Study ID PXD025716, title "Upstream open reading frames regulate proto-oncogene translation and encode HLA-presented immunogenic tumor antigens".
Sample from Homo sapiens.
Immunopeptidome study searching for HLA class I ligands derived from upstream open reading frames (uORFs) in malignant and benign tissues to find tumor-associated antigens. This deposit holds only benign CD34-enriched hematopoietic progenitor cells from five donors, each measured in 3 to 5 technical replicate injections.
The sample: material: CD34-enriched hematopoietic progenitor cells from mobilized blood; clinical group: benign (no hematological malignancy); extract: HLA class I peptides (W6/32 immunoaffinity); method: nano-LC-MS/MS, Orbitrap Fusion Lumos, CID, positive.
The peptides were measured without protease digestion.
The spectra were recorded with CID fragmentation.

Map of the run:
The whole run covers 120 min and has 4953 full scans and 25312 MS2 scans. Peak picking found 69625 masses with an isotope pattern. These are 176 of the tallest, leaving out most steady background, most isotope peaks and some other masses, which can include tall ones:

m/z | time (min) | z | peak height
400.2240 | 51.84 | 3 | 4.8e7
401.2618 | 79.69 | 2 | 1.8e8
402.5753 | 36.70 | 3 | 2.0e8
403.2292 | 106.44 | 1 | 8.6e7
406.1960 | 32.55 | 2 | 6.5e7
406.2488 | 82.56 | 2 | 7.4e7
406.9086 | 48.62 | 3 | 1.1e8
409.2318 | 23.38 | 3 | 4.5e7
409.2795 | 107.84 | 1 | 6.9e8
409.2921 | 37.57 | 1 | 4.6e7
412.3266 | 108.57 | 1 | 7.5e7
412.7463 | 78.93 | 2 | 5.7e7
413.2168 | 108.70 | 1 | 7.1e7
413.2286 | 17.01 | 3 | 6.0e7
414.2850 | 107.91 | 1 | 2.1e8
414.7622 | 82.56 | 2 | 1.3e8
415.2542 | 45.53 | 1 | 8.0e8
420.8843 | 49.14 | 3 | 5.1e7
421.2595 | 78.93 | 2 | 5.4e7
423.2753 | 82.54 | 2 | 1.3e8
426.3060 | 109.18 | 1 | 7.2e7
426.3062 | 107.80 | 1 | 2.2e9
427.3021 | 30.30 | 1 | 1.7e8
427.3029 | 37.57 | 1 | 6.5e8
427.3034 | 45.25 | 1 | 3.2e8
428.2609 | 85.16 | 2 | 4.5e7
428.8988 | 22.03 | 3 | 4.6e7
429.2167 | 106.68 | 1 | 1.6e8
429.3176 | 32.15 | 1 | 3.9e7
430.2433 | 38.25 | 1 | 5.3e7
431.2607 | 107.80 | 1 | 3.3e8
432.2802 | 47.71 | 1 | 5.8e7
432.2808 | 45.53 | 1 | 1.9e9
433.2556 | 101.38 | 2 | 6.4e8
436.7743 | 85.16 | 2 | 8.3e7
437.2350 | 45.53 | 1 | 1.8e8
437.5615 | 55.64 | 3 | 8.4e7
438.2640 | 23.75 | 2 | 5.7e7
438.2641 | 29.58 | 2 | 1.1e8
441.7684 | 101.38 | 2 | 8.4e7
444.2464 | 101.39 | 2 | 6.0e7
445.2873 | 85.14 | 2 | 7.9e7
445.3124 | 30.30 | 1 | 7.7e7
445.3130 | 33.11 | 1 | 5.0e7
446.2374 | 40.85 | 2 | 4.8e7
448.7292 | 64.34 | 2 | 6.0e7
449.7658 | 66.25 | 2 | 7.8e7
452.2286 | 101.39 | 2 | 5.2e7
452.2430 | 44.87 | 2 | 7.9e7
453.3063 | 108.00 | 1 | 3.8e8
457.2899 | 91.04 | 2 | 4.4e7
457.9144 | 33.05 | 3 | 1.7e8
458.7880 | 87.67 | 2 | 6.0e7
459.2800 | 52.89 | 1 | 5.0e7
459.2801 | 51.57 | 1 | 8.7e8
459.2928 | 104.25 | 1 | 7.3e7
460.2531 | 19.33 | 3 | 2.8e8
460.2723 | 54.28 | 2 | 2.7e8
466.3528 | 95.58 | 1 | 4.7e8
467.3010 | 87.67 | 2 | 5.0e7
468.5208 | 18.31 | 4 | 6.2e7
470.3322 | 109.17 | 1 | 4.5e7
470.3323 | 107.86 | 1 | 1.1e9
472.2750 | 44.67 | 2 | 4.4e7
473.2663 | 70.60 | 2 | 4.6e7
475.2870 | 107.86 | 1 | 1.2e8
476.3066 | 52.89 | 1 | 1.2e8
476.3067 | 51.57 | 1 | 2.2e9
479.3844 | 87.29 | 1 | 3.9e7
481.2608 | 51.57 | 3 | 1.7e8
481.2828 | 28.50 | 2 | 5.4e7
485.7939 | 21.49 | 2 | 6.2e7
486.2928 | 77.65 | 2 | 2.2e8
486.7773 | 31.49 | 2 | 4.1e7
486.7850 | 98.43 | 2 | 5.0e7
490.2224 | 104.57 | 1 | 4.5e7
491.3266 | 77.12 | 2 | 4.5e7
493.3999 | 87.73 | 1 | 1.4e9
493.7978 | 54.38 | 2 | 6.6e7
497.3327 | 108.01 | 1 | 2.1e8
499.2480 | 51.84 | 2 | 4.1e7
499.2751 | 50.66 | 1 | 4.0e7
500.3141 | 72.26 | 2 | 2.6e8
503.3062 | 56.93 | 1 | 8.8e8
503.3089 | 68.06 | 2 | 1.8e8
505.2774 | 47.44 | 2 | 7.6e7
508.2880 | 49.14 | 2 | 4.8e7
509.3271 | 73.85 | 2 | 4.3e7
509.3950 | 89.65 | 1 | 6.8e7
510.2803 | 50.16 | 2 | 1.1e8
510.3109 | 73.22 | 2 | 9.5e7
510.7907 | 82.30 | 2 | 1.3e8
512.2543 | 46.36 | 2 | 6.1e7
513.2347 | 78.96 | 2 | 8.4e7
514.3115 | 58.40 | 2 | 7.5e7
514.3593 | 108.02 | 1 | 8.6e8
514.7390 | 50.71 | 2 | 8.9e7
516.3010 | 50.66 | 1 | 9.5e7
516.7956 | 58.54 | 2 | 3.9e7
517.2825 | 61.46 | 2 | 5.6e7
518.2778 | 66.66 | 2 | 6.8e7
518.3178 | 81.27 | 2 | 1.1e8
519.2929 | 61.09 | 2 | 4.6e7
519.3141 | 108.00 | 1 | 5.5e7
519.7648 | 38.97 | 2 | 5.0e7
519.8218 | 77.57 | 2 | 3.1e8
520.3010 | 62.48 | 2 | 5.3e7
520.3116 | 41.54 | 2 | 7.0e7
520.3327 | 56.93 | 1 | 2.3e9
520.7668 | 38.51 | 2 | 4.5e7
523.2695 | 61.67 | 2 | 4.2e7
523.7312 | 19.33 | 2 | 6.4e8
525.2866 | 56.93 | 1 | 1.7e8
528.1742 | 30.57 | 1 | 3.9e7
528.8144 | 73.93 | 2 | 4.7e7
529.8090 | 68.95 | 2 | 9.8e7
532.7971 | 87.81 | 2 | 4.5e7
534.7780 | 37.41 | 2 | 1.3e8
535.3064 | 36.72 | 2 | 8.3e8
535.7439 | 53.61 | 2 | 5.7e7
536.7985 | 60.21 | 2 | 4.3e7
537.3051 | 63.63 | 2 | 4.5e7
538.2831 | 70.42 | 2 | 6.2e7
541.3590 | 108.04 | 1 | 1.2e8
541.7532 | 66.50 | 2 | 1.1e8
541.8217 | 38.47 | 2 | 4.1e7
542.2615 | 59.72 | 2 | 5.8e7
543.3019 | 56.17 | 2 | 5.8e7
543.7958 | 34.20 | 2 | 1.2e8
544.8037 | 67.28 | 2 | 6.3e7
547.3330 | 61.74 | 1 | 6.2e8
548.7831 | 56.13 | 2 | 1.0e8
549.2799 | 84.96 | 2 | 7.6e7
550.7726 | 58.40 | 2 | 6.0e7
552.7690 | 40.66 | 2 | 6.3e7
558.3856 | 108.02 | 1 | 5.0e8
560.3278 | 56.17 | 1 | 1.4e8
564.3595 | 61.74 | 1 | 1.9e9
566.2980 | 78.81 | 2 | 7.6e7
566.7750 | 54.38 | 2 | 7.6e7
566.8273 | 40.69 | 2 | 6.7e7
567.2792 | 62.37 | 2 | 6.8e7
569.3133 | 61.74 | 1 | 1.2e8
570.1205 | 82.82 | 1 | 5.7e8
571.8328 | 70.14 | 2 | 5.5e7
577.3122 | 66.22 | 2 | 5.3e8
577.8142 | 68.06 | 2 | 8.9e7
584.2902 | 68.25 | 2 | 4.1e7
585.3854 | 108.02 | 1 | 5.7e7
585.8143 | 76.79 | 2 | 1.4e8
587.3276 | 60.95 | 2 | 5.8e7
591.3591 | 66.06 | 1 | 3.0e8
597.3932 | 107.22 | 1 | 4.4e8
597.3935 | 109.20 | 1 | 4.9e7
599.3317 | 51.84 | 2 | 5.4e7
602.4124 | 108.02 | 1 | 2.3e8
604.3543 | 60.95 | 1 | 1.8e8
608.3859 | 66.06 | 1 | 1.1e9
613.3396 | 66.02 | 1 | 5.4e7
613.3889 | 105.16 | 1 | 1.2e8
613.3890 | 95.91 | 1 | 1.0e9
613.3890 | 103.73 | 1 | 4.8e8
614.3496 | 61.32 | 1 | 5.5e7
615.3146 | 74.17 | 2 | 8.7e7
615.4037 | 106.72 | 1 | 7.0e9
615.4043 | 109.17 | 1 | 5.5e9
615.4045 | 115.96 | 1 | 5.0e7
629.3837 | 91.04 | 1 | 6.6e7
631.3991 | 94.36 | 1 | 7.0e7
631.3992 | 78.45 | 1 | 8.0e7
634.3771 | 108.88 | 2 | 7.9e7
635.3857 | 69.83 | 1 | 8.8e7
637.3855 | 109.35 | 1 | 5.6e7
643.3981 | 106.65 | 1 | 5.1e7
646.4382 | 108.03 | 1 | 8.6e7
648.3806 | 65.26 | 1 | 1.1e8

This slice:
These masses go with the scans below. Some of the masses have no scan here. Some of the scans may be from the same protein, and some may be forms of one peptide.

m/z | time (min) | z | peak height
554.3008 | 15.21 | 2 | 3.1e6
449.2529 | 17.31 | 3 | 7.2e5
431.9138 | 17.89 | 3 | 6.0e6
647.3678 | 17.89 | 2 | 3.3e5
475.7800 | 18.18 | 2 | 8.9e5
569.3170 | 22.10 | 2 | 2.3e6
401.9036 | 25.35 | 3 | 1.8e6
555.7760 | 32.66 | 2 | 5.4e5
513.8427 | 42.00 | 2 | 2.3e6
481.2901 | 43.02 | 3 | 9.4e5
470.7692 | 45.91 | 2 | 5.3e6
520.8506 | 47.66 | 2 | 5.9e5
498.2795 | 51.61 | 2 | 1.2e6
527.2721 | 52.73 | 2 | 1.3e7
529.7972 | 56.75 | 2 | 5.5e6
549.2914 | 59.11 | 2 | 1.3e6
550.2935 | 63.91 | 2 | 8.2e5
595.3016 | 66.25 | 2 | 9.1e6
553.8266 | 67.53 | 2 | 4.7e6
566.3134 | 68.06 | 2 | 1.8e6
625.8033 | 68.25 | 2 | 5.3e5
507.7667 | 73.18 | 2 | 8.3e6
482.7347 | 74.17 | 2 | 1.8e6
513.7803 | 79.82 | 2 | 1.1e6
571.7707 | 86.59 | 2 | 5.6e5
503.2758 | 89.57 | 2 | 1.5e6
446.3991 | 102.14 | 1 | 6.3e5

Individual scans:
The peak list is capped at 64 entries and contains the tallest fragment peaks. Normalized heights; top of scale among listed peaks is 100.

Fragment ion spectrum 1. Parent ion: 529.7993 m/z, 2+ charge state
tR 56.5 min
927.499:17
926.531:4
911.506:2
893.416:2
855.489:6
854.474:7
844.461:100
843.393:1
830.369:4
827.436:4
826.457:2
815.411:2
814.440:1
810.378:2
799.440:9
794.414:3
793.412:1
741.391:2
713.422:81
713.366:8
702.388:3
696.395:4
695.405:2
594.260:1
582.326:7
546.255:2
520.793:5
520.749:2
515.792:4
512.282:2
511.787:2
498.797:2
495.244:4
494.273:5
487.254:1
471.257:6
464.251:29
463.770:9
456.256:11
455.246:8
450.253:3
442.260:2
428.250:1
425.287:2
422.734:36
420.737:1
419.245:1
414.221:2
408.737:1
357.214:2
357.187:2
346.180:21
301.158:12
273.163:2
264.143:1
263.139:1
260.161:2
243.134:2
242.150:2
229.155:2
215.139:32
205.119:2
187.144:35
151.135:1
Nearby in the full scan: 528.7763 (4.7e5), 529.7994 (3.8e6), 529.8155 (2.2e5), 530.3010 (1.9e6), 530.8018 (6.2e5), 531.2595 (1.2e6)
Peak identities:
y(7)+: 844.461
y(6)+: 713.422
y(7)++: 422.734
a(2)+: 187.144
b(2)+: 215.139
b(8)++: 464.251
b(3)+: 346.180
b(8)+: 927.499
b(7)+: 799.440
b(8)-H2O++: 455.246
PKDIQ internal: 582.326
p-H2O++: 520.793
y(7)-NH3+: 827.436
y(6)-NH3+: 696.395
y(2)-H2O+: 242.150
y(7)-NH3++: 414.221
y(6)++: 357.214
y(2)+: 260.161
y(6)-H2O+: 695.405
y(7)-H2O+: 826.457
y(2)-NH3+: 243.134
Sequence: TIMPKDIQL 0.99
From: Histone H3.2 (H3C15, Q71DI3) (or a close relative)

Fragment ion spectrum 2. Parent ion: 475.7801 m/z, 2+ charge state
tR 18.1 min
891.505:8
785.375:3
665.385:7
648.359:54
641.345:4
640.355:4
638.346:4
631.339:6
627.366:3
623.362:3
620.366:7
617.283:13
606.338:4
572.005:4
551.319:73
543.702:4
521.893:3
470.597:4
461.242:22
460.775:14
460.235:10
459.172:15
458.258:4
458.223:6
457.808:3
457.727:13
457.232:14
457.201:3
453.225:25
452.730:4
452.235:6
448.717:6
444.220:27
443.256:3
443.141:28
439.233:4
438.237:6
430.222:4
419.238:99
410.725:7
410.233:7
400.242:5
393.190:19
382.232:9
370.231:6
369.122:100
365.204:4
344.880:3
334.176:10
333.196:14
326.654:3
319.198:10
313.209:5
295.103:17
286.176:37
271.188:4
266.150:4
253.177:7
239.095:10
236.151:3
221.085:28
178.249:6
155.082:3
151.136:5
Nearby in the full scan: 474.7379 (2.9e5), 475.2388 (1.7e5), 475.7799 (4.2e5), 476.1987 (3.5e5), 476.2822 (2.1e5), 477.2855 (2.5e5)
Peak identities:
y(6)+: 551.319
b(6)-NH3+: 648.359
y(3)+: 286.176
b(6)++: 333.196
b(3)-H2O+: 382.232
b(8)++: 410.233
b(6)+: 665.385
b(3)+: 400.242
b(2)+: 313.209
PPA internal: 266.150
y(7)+: 638.346
Sequence: RRSPPAPGL 0.99
From: Fos-related antigen 2 (FOSL2, P15408)

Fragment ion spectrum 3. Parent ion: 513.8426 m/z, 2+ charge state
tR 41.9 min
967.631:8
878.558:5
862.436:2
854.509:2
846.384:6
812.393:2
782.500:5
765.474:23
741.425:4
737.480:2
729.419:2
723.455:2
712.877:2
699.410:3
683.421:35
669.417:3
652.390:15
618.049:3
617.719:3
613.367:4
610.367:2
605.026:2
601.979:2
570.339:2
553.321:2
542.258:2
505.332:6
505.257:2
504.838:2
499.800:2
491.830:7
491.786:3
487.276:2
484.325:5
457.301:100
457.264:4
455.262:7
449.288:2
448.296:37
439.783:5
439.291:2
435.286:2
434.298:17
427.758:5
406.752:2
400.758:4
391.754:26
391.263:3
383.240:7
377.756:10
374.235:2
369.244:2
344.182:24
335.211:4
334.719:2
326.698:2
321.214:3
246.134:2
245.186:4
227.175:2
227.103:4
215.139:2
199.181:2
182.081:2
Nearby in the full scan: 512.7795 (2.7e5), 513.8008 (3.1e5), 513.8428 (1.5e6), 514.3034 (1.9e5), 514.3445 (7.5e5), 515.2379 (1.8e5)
Peak identities:
b(8)++: 448.296
b(7)++: 391.754
b(7)-NH3+: 765.474
b(6)-NH3+: 652.390
b(7)-NH3++: 383.240
p-NH3++: 505.332
b(7)+: 782.500
b(8)-NH3+: 878.558
b(8)-NH3++: 439.783
y(2)+: 245.186
b(6)++: 335.211
b(6)+: 669.417
p-H2O++: 504.838
b(8)-H2O++: 439.291
b(5)-NH3+: 553.321
b(6)-NH3++: 326.698
y(2)-H2O+: 227.175
Sequence: RRVGTVLLI 0.99
From: Lipopolysaccharide-responsive and beige-like anchor protein (LRBA, P50851)

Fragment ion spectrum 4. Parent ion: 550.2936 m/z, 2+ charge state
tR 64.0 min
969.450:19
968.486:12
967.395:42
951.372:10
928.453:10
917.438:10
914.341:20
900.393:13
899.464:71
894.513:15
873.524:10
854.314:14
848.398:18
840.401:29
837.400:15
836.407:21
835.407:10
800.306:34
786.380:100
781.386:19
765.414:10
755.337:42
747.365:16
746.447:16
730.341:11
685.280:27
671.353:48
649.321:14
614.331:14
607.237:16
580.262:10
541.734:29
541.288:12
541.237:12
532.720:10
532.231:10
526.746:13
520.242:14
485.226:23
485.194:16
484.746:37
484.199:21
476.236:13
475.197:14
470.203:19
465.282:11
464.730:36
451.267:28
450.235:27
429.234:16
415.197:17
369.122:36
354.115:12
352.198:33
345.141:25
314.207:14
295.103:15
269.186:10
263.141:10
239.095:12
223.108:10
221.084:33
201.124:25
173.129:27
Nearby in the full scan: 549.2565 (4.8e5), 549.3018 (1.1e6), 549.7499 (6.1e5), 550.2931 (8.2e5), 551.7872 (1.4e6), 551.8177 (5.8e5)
Peak identities:
y(6)+: 786.380
y(7)+: 899.464
y(5)+: 671.353
b(8)++: 484.746
y(3)+: 451.267
a(2)+: 173.129
y(7)++: 450.235
b(2)+: 201.124
b(4)+: 429.234
y(4)+: 614.331
b(3)+: 314.207
b(6)+: 649.321
b(8)-NH3++: 476.236
p-H2O++: 541.288
b(8)+: 968.486
Sequence: SLIDGYYRL 0.99
From: Tyrosine-protein kinase JAK2 (JAK2, O60674)

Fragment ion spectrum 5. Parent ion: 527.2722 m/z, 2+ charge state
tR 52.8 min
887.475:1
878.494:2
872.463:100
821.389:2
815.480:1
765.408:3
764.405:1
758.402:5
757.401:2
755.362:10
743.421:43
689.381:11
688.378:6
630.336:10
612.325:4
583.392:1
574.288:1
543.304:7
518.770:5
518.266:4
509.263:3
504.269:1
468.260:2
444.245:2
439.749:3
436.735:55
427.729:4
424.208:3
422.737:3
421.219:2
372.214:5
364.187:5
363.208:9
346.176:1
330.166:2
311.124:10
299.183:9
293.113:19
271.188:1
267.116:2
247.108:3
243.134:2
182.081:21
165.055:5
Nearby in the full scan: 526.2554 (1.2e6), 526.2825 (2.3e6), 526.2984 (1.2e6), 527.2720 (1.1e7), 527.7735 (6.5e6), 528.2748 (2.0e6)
Peak identities:
b(8)+: 872.463
b(8)++: 436.735
b(7)+: 743.421
y(1)+: 182.081
y(2)-H2O+: 293.113
y(6)+: 755.362
y(2)+: 311.124
b(6)+: 630.336
b(7)-H2O++: 363.208
b(3)+: 299.183
b(5)+: 543.304
b(7)++: 372.214
p-H2O++ iso1: 518.770
b(6)-H2O+: 612.325
b(8)-H2O++: 427.729
p-H2O++: 518.266
y(3)+: 424.208
LE internal: 243.134
SLE internal: 330.166
a(3)+: 271.188
PFSLE internal: 574.288
Sequence: RAAPFSLEY 0.99
From: Inorganic pyrophosphatase (PPA1, Q15181)

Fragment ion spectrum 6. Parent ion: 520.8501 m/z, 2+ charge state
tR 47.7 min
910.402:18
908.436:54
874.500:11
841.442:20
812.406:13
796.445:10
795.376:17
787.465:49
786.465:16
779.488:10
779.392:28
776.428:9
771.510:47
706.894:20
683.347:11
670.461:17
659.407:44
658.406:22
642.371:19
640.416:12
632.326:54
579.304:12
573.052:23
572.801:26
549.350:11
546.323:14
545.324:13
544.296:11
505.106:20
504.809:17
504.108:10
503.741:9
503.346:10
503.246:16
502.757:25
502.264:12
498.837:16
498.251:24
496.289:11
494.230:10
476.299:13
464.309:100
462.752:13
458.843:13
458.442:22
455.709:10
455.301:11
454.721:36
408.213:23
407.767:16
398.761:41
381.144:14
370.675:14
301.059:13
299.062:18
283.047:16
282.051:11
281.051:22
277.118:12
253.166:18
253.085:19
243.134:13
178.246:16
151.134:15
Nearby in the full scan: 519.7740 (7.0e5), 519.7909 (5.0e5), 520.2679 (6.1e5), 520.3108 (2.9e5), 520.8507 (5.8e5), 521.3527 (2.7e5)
Peak identities:
y(8)++: 464.309
y(7)+: 771.510
b(7)++: 398.761
b(2)-NH3+: 253.166
y(6)+: 670.461
b(6)+: 640.416
b(8)++: 455.301
b(7)-NH3+: 779.488
Sequence: IRTGLVRLL 0.99
From: Protein transport protein Sec24C (SEC24C, P53992)
Looks chimeric with: ARFGLIQSM(+15.99) (2+, m/z 519.77): y(2)+ 253.085, y(3)+ 381.144, y(4)+ 494.230, b(6)+ 658.406, b(7)+ 786.465

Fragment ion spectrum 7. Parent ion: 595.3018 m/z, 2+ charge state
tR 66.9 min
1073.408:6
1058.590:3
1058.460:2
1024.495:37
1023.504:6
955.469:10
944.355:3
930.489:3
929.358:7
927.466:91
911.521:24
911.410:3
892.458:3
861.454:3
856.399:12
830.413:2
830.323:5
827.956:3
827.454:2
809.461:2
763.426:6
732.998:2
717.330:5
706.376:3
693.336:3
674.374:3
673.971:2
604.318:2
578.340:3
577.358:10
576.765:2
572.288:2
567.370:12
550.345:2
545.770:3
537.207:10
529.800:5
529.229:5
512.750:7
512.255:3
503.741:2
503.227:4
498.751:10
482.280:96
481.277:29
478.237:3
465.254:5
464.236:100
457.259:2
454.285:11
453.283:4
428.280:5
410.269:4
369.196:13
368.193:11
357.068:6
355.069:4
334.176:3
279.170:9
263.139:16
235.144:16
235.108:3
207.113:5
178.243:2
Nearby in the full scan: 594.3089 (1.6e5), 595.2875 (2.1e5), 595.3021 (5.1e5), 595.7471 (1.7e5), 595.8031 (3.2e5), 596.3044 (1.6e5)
Peak identities:
y(7)++: 464.236
y(7)+: 927.466
b(2)+: 263.139
a(2)+: 235.144
y(5)+: 717.330
y(8)++: 545.770
b(7)+: 861.454
b(5)+: 604.318
y(6)+: 830.413
Sequence: VYPLMKEYF 0.99
From: Tuftelin-interacting protein 11 (TFIP11, Q9UBB9)

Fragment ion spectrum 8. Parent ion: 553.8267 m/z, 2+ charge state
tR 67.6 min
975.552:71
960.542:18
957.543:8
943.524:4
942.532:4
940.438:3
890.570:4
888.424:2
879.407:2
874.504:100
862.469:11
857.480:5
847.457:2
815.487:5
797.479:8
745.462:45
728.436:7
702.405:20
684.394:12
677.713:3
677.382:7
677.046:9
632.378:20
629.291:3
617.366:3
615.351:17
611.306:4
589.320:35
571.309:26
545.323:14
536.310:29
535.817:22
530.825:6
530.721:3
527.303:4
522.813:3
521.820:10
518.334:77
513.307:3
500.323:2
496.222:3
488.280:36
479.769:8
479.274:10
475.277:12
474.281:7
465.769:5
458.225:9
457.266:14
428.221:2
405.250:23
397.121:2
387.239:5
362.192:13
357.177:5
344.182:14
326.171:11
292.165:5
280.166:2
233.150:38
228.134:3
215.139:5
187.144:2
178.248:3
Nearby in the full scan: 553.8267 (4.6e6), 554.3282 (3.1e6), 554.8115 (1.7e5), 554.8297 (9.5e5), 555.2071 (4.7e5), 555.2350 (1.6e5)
Peak identities:
b(7)+: 874.504
b(4)+: 518.334
b(8)+: 975.552
b(6)+: 745.462
y(2)+: 233.150
b(8)++: 488.280
y(5)+: 589.320
y(5)-H2O+: 571.309
b(3)+: 405.250
y(6)+: 702.405
b(5)+: 632.378
y(8)-H2O+: 960.542
b(5)-NH3+: 615.351
y(4)-H2O+: 457.266
y(3)-H2O+: 344.182
y(3)+: 362.192
y(4)+: 475.277
y(6)-H2O+: 684.394
b(8)-H2O++: 479.274
NLET internal: 458.225
b(8)-NH3++: 479.769
y(7)-H2O+: 797.479
b(8)-H2O+: 957.543
b(6)-NH3+: 728.436
y(7)+: 815.487
y(2)-H2O+: 215.139
b(2)+: 292.165
b(3)-H2O+: 387.239
b(7)-NH3+: 857.480
NLE internal: 357.177
IN internal: 228.134
b(4)-H2O+: 500.323
Sequence: KYLINLETL 0.99
From: Tyrosine-protein kinase JAK2 (JAK2, O60674)

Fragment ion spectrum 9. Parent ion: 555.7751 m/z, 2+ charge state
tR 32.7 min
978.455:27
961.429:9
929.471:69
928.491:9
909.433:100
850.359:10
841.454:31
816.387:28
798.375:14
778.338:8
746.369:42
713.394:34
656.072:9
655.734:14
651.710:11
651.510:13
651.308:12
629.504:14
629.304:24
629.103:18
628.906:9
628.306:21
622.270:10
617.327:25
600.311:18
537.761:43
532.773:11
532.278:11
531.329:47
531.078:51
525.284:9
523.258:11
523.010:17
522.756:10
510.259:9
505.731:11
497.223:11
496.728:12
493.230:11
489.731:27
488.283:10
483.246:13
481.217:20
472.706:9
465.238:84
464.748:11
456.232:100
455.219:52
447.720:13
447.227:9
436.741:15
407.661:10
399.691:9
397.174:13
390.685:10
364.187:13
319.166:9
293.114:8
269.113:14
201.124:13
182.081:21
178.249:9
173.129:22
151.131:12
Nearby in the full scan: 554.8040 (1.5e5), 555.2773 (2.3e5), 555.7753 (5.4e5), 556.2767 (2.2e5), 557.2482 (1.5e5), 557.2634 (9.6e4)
Peak identities:
b(8)-H2O++: 456.232
b(8)++: 465.238
b(8)+: 929.471
b(7)+: 816.387
y(1)+: 182.081
b(5)+: 628.306
a(5)+: 600.311
b(7)-H2O+: 798.375
y(4)+: 483.246
b(7)-H2O++: 399.691
Sequence: RENEVSTLY 0.85 / none of these 0.15
From: Mixed lineage kinase domain-like protein (MLKL, Q8NB16)

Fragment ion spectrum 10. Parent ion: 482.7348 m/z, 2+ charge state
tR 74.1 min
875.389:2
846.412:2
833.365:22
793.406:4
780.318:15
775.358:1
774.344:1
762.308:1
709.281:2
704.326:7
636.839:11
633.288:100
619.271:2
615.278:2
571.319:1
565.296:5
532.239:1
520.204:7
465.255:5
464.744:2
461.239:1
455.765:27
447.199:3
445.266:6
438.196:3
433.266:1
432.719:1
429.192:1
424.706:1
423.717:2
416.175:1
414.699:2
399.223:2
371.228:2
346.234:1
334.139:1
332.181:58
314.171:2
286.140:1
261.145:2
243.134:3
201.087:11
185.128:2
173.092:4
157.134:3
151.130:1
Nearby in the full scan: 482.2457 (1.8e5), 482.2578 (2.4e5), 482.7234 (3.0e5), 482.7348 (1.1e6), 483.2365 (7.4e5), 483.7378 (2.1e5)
Peak identities:
b(6)+: 633.288
y(3)+: 332.181
b(8)+: 833.365
AE internal: 201.087
b(5)+: 520.204
b(7)+: 704.326
y(4)+: 445.266
AE-CO internal: 173.092
y(2)-H2O+: 243.134
AI-CO internal: 157.134
y(3)-H2O+: 314.171
AI internal: 185.128
y(2)+: 261.145
b(6)-H2O+: 615.278
b(3)+: 334.139
Sequence: AFDDAIAEL 0.99
From: 14-3-3 protein eta (YWHAH, Q04917) (or a close relative)
Looks chimeric with: AFDPTSTLL (2+, m/z 482.75): y(3)+ 346.234, y(4)+ 433.266, b(5)+ 532.239, b(6)+ 619.271

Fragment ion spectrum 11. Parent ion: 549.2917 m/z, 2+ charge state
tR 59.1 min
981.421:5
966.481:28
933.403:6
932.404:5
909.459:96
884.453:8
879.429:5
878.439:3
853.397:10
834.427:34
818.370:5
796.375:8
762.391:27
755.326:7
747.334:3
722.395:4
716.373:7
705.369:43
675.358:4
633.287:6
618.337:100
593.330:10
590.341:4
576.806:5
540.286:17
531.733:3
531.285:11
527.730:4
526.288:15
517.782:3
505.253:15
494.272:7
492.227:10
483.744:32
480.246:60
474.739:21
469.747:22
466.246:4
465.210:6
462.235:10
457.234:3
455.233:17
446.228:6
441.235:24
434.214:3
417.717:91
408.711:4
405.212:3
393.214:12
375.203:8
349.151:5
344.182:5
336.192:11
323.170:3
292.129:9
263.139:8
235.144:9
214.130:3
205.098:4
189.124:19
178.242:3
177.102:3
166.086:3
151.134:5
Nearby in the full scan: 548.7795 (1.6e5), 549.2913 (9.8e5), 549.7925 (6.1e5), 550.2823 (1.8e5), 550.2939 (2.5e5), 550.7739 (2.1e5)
Peak identities:
b(6)+: 618.337
b(9)+: 909.459
y(5)+: 480.246
b(7)+: 705.369
b(10)++: 483.744
b(10)+: 966.481
b(8)+: 762.391
b(10)-H2O++: 474.739
y(2)+: 189.124
p-H2O++: 540.286
b(9)++: 455.233
b(5)+: 505.253
y(4)+: 393.214
y(3)+: 336.192
y(5)-H2O+: 462.235
y(6)+: 593.330
YGA internal: 292.129
y(4)-H2O+: 375.203
y(9)+: 884.453
b(9)-H2O++: 446.228
SGFG internal: 349.151
b(7)-H2O++: 344.182
a(6)+: 590.341
GF internal: 205.098
b(4)+: 434.214
b(2)+: 214.130
GF-CO internal: 177.102
YGAI internal: 405.212
Sequence: GRYGAISGFGL 0.99
From: NEDD4 family-interacting protein 1 (NDFIP1, Q9BT67)
Looks chimeric with: EEVFQNANF (2+, m/z 549.25): y(1)+ 166.086, y(4)+ 465.210, b(5)+ 633.287, b(6)+ 747.334, b(7)+ 818.370

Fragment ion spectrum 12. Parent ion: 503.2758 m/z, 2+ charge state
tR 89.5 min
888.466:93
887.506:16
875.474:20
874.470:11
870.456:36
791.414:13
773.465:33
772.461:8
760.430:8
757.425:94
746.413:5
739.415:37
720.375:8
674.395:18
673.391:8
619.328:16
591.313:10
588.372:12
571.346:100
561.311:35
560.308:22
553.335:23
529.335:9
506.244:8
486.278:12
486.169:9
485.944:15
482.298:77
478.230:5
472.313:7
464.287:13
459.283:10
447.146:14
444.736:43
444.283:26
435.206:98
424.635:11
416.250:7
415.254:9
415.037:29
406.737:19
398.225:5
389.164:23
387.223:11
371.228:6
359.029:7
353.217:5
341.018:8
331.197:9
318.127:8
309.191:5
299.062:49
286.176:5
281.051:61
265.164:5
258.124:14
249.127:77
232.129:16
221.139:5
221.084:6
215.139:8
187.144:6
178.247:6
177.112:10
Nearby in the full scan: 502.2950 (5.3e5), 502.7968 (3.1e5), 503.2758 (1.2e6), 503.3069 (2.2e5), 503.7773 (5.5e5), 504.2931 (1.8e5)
Peak identities:
b(6)+: 571.346
y(3)+: 435.206
b(7)+: 757.425
b(8)+: 888.466
y(2)+: 249.127
b(5)-H2O+: 482.298
b(7)-H2O+: 739.415
b(8)-H2O+: 870.456
AWM internal: 389.164
b(6)-H2O+: 553.335
y(5)+: 619.328
AW internal: 258.124
y(7)+: 791.414
b(4)+: 387.223
y(4)+: 506.244
y(6)+: 720.375
b(2)+: 215.139
WM internal: 318.127
a(2)+: 187.144
b(3)+: 286.176
Sequence: TLATIAWMV 0.99
From: Glioma pathogenesis-related protein 1 (GLIPR1, P48060)
Looks chimeric with: SYGGLLGNLL (2+, m/z 503.78): y(4)+ 416.250, b(5)+ 478.230, y(5)+ 529.335, b(6)+ 591.313

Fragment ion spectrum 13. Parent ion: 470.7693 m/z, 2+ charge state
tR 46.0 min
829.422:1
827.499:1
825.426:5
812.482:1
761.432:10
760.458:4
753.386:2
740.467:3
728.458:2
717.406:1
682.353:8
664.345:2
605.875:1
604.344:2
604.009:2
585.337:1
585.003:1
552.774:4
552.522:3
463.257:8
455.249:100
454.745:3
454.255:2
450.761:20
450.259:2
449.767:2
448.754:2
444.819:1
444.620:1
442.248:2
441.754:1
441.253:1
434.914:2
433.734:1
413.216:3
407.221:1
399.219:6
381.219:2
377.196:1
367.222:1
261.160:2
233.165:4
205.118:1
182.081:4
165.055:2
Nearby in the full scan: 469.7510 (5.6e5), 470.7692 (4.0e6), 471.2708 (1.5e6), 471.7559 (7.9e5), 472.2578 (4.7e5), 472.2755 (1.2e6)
Peak identities: nothing assigned
Sequence: unassigned

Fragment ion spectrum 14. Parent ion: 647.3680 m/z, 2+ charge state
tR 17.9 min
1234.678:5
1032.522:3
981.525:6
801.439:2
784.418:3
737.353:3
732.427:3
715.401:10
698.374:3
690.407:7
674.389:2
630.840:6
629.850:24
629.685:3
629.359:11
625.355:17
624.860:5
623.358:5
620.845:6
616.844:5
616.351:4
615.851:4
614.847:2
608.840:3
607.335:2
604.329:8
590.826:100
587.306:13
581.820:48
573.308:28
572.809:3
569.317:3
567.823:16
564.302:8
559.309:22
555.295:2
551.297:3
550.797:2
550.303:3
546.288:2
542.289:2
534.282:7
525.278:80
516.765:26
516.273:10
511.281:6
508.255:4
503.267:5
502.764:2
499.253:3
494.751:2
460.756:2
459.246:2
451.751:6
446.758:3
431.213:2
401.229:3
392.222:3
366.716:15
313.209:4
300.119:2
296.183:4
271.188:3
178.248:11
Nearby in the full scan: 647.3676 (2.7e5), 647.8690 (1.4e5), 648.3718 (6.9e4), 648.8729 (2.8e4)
Peak identities:
b(8)++: 525.278
b(9)++: 581.820
b(9)-NH3++: 573.308
b(8)-NH3++: 516.765
b(5)++: 366.716
b(4)-NH3+: 587.306
b(5)-NH3+: 715.401
b(8)-H2O++: 516.273
b(4)+: 604.329
y(6)+: 690.407
b(7)-H2O++: 451.751
y(8)+: 981.525
b(2)+: 313.209
b(2)-NH3+: 296.183
b(6)-H2O++: 401.229
b(8)-NH3+: 1032.522
b(5)+: 732.427
y(9)++: 569.317
b(9)-H2O++: 572.809
STEL internal: 431.213
b(3)-NH3+: 459.246
b(7)++: 460.756
Sequence: RRYQKSTELL 0.99
From: Histone H3.2 (H3C15, Q71DI3) (or a close relative)

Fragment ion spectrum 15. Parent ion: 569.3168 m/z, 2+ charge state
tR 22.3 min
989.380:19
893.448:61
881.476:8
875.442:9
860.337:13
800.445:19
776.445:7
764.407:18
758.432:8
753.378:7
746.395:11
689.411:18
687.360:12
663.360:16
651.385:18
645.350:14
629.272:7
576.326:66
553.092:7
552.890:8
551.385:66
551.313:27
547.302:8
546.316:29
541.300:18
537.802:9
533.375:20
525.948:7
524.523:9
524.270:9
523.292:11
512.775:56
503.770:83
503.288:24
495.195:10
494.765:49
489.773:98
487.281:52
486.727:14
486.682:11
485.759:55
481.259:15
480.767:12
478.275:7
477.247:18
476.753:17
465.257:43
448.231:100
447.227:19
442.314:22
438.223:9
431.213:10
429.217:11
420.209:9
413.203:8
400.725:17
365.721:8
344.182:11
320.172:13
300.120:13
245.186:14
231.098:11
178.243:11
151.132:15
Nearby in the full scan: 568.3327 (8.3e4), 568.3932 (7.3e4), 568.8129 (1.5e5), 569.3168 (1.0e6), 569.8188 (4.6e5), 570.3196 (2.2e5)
Relative to scan 14, this peptide measures about 156.10 Da lighter. Moved by the same mass, divided by the ion's charge: that scan's b(4)+ to 448.231 (b(3)+ here), b(5)+ to 576.326 (b(4)+ here), b(8)++ to 447.227 (b(7)++ here), b(9)++ to 503.770 (b(8)++ here).
Peak identities:
b(3)+: 448.231
b(8)++: 503.770
b(4)+: 576.326
b(7)+: 893.448
b(8)-H2O++: 494.765
y(7)-H2O+: 800.445
b(7)++: 447.227
b(6)+: 764.407
b(5)+: 663.360
y(2)+: 245.186
b(5)-H2O+: 645.350
b(2)+: 320.172
b(6)-H2O+: 746.395
TEL internal: 344.182
STEL internal: 431.213
b(7)-H2O+: 875.442
b(7)-H2O++: 438.223
Sequence: RYQKSTELL 0.99
From: Histone H3.2 (H3C15, Q71DI3) (or a close relative)

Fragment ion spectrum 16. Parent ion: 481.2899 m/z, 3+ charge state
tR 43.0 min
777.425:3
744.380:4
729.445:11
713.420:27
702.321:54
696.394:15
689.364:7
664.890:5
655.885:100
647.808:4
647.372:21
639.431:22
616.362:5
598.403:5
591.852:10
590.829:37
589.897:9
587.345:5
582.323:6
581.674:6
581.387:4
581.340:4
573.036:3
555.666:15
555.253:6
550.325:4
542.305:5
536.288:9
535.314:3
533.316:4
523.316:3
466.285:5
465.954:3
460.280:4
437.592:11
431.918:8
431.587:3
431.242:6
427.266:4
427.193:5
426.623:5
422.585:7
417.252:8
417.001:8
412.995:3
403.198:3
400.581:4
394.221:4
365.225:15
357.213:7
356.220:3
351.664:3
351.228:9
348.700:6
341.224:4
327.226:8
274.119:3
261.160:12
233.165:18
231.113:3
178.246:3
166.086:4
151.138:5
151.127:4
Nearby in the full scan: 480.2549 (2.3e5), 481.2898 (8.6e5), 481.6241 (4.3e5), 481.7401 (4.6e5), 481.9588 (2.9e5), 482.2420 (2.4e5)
Compared with scan 1, this peptide measures about 383.26 Da heavier. The peaks in common include that scan's y(6)+ and y(6)++. Shifted by that mass, divided by the ion's charge: that scan's b(2)+ to 598.403 (b(5)+ here), b(3)+ to 729.445 (b(6)+ here), b(8)++ to 655.885 (b(11)++ here).
Peak identities:
b(11)++: 655.885
y(6)+: 713.420
b(11)-NH3++: 647.372
b(6)++: 365.225
y(6)-NH3+: 696.394
b(6)+: 729.445
b(10)++: 591.852
y(6)++: 357.213
PKDIQ internal: 582.323
y(6)-NH3++: 348.700
y(5)+: 616.362
b(5)+: 598.403
y(3)-NH3+: 356.220
b(9)++: 535.314
Sequence: KRVTIMPKDIQL 0.99
From: Histone H3.2 (H3C15, Q71DI3) (or a close relative)

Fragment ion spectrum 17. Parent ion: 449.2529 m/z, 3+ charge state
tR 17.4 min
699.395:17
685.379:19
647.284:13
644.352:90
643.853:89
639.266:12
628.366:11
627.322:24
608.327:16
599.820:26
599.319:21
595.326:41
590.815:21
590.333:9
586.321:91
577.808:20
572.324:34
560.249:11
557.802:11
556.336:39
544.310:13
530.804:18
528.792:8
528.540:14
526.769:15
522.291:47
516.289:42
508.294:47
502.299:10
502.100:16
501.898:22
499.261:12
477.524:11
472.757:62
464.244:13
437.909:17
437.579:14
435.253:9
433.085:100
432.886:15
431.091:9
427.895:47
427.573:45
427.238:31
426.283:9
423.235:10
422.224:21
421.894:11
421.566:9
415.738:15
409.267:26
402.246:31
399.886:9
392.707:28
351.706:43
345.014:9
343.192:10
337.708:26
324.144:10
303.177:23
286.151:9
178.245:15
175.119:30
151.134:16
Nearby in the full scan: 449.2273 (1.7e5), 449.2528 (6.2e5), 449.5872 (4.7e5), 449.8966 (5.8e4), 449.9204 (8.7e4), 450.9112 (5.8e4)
Peak identities:
b(9)++: 586.321
y(5)+: 644.352
b(7)++: 472.757
b(8)++: 522.291
b(5)++: 351.706
y(4)+: 516.289
y(9)++: 595.326
b(4)-NH3+: 556.336
y(3)+: 402.246
y(1)+: 175.119
b(3)-NH3+: 409.267
y(5)-NH3+: 627.322
y(2)+: 303.177
b(9)-NH3++: 577.808
b(5)-NH3+: 685.379
b(6)++: 415.738
b(7)-NH3++: 464.244
y(4)-NH3+: 499.261
b(5)-NH3++: 343.192
y(2)-NH3+: 286.151
Sequence: RRLFEQNVQR 0.99
From: NEDD8-conjugating enzyme Ubc12 (UBE2M, P61081)

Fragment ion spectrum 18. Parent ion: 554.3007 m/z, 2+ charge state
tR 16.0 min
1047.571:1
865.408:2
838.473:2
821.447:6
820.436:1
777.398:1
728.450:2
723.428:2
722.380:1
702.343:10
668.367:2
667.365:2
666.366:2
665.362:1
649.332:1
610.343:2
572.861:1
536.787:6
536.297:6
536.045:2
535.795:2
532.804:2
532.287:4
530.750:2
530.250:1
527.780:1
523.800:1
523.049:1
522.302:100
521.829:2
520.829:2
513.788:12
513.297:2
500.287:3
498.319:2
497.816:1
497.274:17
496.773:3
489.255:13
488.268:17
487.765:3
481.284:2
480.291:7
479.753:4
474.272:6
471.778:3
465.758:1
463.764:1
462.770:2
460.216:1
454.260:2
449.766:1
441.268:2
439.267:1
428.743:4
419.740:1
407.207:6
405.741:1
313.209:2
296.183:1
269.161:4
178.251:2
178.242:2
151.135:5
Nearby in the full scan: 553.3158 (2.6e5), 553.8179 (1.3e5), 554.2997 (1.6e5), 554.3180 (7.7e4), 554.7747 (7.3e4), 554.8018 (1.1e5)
Peak identities: nothing assigned
Sequence: no confident match

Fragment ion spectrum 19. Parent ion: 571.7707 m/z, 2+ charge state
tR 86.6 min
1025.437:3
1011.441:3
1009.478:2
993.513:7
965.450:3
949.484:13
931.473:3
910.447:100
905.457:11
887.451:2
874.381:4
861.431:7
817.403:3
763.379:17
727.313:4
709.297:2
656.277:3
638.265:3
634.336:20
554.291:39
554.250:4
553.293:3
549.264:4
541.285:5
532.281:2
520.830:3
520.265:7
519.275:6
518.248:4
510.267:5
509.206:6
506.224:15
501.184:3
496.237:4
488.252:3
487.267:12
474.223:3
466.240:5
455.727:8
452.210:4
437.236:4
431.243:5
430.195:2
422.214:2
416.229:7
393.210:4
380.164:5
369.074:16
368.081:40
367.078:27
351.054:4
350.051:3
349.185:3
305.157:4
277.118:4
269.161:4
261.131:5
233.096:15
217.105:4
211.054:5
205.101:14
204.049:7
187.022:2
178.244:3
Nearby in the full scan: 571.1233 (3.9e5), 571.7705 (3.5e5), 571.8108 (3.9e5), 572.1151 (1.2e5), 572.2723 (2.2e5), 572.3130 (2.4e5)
Peak identities:
y(7)+: 910.447
y(5)+: 634.336
y(6)+: 763.379
b(8)++: 506.224
b(2)+: 233.096
a(2)+: 205.101
y(4)+: 487.267
y(7)++: 455.727
y(3)+: 416.229
b(4)+: 509.206
b(3)+: 380.164
b(7)+: 874.381
b(6)+: 727.313
y(2)+: 269.161
FE internal: 277.118
b(8)+: 1011.441
b(5)+: 656.277
b(5)-H2O+: 638.265
b(6)-H2O+: 709.297
Sequence: TMFEFAFHL 0.99
From: StAR-related lipid transfer protein 3 (STARD3, Q14849)

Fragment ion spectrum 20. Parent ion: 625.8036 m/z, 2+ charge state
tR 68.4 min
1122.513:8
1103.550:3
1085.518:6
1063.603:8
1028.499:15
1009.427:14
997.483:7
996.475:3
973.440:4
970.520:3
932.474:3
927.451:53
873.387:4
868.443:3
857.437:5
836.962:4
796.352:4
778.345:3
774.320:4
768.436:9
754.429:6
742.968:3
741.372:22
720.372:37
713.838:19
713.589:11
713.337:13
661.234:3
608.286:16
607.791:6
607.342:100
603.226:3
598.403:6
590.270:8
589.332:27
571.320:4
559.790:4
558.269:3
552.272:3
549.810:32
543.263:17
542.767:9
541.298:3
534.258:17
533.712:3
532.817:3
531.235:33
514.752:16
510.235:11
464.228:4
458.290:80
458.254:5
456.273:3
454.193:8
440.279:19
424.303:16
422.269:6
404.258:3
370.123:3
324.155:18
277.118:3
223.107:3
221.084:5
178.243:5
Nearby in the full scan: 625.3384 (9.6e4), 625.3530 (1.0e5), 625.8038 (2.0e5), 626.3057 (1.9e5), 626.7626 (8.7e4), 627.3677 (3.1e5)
Peak identities:
b(7)+: 927.451
y(6)+: 720.372
b(4)+: 531.235
b(6)+: 741.372
y(3)+: 324.155
b(9)-H2O++: 534.258
b(9)++: 543.263
b(8)++: 514.752
b(8)+: 1028.499
y(4)+: 510.235
b(9)+: 1085.518
b(7)++: 464.228
y(2)+: 223.107
Sequence: NRMEPLWTGF 0.99
From: RUS family member 1 (RUSF1, Q96GQ5)

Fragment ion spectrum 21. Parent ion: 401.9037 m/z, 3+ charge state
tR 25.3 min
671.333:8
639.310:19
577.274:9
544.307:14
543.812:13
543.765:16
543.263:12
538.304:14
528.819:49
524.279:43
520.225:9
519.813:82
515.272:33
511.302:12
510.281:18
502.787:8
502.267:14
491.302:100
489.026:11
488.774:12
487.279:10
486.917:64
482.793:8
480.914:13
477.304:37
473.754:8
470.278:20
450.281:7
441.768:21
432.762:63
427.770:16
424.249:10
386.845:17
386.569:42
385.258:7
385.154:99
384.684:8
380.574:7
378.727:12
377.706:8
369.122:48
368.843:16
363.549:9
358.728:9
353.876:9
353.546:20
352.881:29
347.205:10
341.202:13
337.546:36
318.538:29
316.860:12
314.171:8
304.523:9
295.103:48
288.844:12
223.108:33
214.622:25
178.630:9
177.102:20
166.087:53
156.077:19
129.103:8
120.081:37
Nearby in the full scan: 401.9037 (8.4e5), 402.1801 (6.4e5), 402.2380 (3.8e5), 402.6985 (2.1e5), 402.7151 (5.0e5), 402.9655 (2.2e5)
Peak identities:
b(8)++: 491.302
b(9)++: 519.813
b(7)-H2O++: 432.762
y(1)+: 166.087
immonium F: 120.081
y(2)+: 223.108
b(3)++: 214.622
b(7)++: 441.768
b(4)-NH3+: 510.281
b(9)-NH3++: 511.302
b(8)-NH3++: 482.793
Sequence: RRDVQKVVGF 0.90
From: Protein transport protein Sec24C (SEC24C, P53992)

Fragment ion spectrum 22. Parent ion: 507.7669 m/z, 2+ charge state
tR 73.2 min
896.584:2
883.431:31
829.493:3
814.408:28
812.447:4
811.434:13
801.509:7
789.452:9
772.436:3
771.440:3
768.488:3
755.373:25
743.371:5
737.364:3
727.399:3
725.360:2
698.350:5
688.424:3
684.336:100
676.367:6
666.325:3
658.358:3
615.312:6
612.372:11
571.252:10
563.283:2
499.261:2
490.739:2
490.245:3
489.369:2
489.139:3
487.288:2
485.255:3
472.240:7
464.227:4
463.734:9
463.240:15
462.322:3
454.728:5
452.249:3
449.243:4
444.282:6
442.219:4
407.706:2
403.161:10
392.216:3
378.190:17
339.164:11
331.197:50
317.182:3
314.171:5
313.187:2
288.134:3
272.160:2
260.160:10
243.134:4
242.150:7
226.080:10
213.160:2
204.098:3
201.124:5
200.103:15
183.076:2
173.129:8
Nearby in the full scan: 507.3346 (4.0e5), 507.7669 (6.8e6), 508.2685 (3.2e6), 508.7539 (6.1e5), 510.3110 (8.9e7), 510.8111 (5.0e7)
Peak identities:
b(6)+: 684.336
y(3)+: 331.197
b(8)+: 883.431
b(7)+: 755.373
AQ internal: 200.103
y(6)+: 612.372
b(3)+: 403.161
y(2)+: 260.160
b(5)+: 571.252
y(2)-H2O+: 242.150
y(4)+: 444.282
y(3)-NH3+: 314.171
y(2)-NH3+: 243.134
y(7)+: 727.399
b(7)-H2O+: 737.364
b(2)+: 288.134
b(6)-H2O+: 666.325
y(3)-H2O+: 313.187
Sequence: TWDPALAQI 0.99
From: Glioma pathogenesis-related protein 1 (GLIPR1, P48060)

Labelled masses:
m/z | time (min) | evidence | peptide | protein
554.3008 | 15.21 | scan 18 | unlabelled | -
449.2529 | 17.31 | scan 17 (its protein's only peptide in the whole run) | RRLFEQNVQR | UBE2M (rests on one peptide)
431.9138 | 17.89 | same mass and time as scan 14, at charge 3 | RRYQKSTELL | H3C15 (or a close relative)
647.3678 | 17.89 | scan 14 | RRYQKSTELL | H3C15 (or a close relative)
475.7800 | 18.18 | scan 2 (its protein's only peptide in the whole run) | RRSPPAPGL | FOSL2 (rests on one peptide)
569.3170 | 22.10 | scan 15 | RYQKSTELL | H3C15 (or a close relative)
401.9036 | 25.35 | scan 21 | RRDVQKVVGF | SEC24C
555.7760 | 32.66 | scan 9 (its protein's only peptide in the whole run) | RENEVSTLY | MLKL (rests on one peptide)
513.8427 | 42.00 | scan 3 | RRVGTVLLI | LRBA
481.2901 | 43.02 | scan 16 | KRVTIMPKDIQL | H3C15 (or a close relative)
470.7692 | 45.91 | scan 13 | unlabelled | -
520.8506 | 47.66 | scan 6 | IRTGLVRLL | SEC24C
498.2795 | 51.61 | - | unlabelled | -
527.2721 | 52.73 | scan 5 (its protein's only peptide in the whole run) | RAAPFSLEY | PPA1 (rests on one peptide)
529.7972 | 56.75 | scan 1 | TIMPKDIQL | H3C15 (or a close relative)
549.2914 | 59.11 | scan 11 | GRYGAISGFGL | NDFIP1
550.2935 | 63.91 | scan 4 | SLIDGYYRL | JAK2
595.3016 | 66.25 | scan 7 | VYPLMKEYF | TFIP11
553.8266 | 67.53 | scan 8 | KYLINLETL | JAK2
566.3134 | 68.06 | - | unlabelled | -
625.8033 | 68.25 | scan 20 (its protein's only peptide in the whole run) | NRMEPLWTGF | RUSF1 (rests on one peptide)
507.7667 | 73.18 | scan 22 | TWDPALAQI | GLIPR1
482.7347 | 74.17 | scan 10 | AFDDAIAEL | YWHAH (or a close relative)
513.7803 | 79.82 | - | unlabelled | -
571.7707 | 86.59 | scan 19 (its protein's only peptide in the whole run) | TMFEFAFHL | STARD3 (rests on one peptide)
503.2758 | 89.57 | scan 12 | TLATIAWMV | GLIPR1
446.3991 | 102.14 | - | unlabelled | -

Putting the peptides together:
- Scans 1, 14, 15 and 16: 4 peptides of Histone H3.2 (H3C15, Q71DI3). These scans cover residues 53-62 and 116-127 of its 136 residues. Each could also come from a close relative.
- Scans 4 and 8: 2 peptides of Tyrosine-protein kinase JAK2 (JAK2, O60674). These scans cover residues 253-261 and 367-375 of its 1132 residues.
- Scans 6 and 21: 2 peptides of Protein transport protein Sec24C (SEC24C, P53992). These scans cover residues 515-523 and 740-749 of its 1094 residues.
- Scans 12 and 22: 2 peptides of Glioma pathogenesis-related protein 1 (GLIPR1, P48060). These scans cover residues 4-12 and 59-67 of its 266 residues.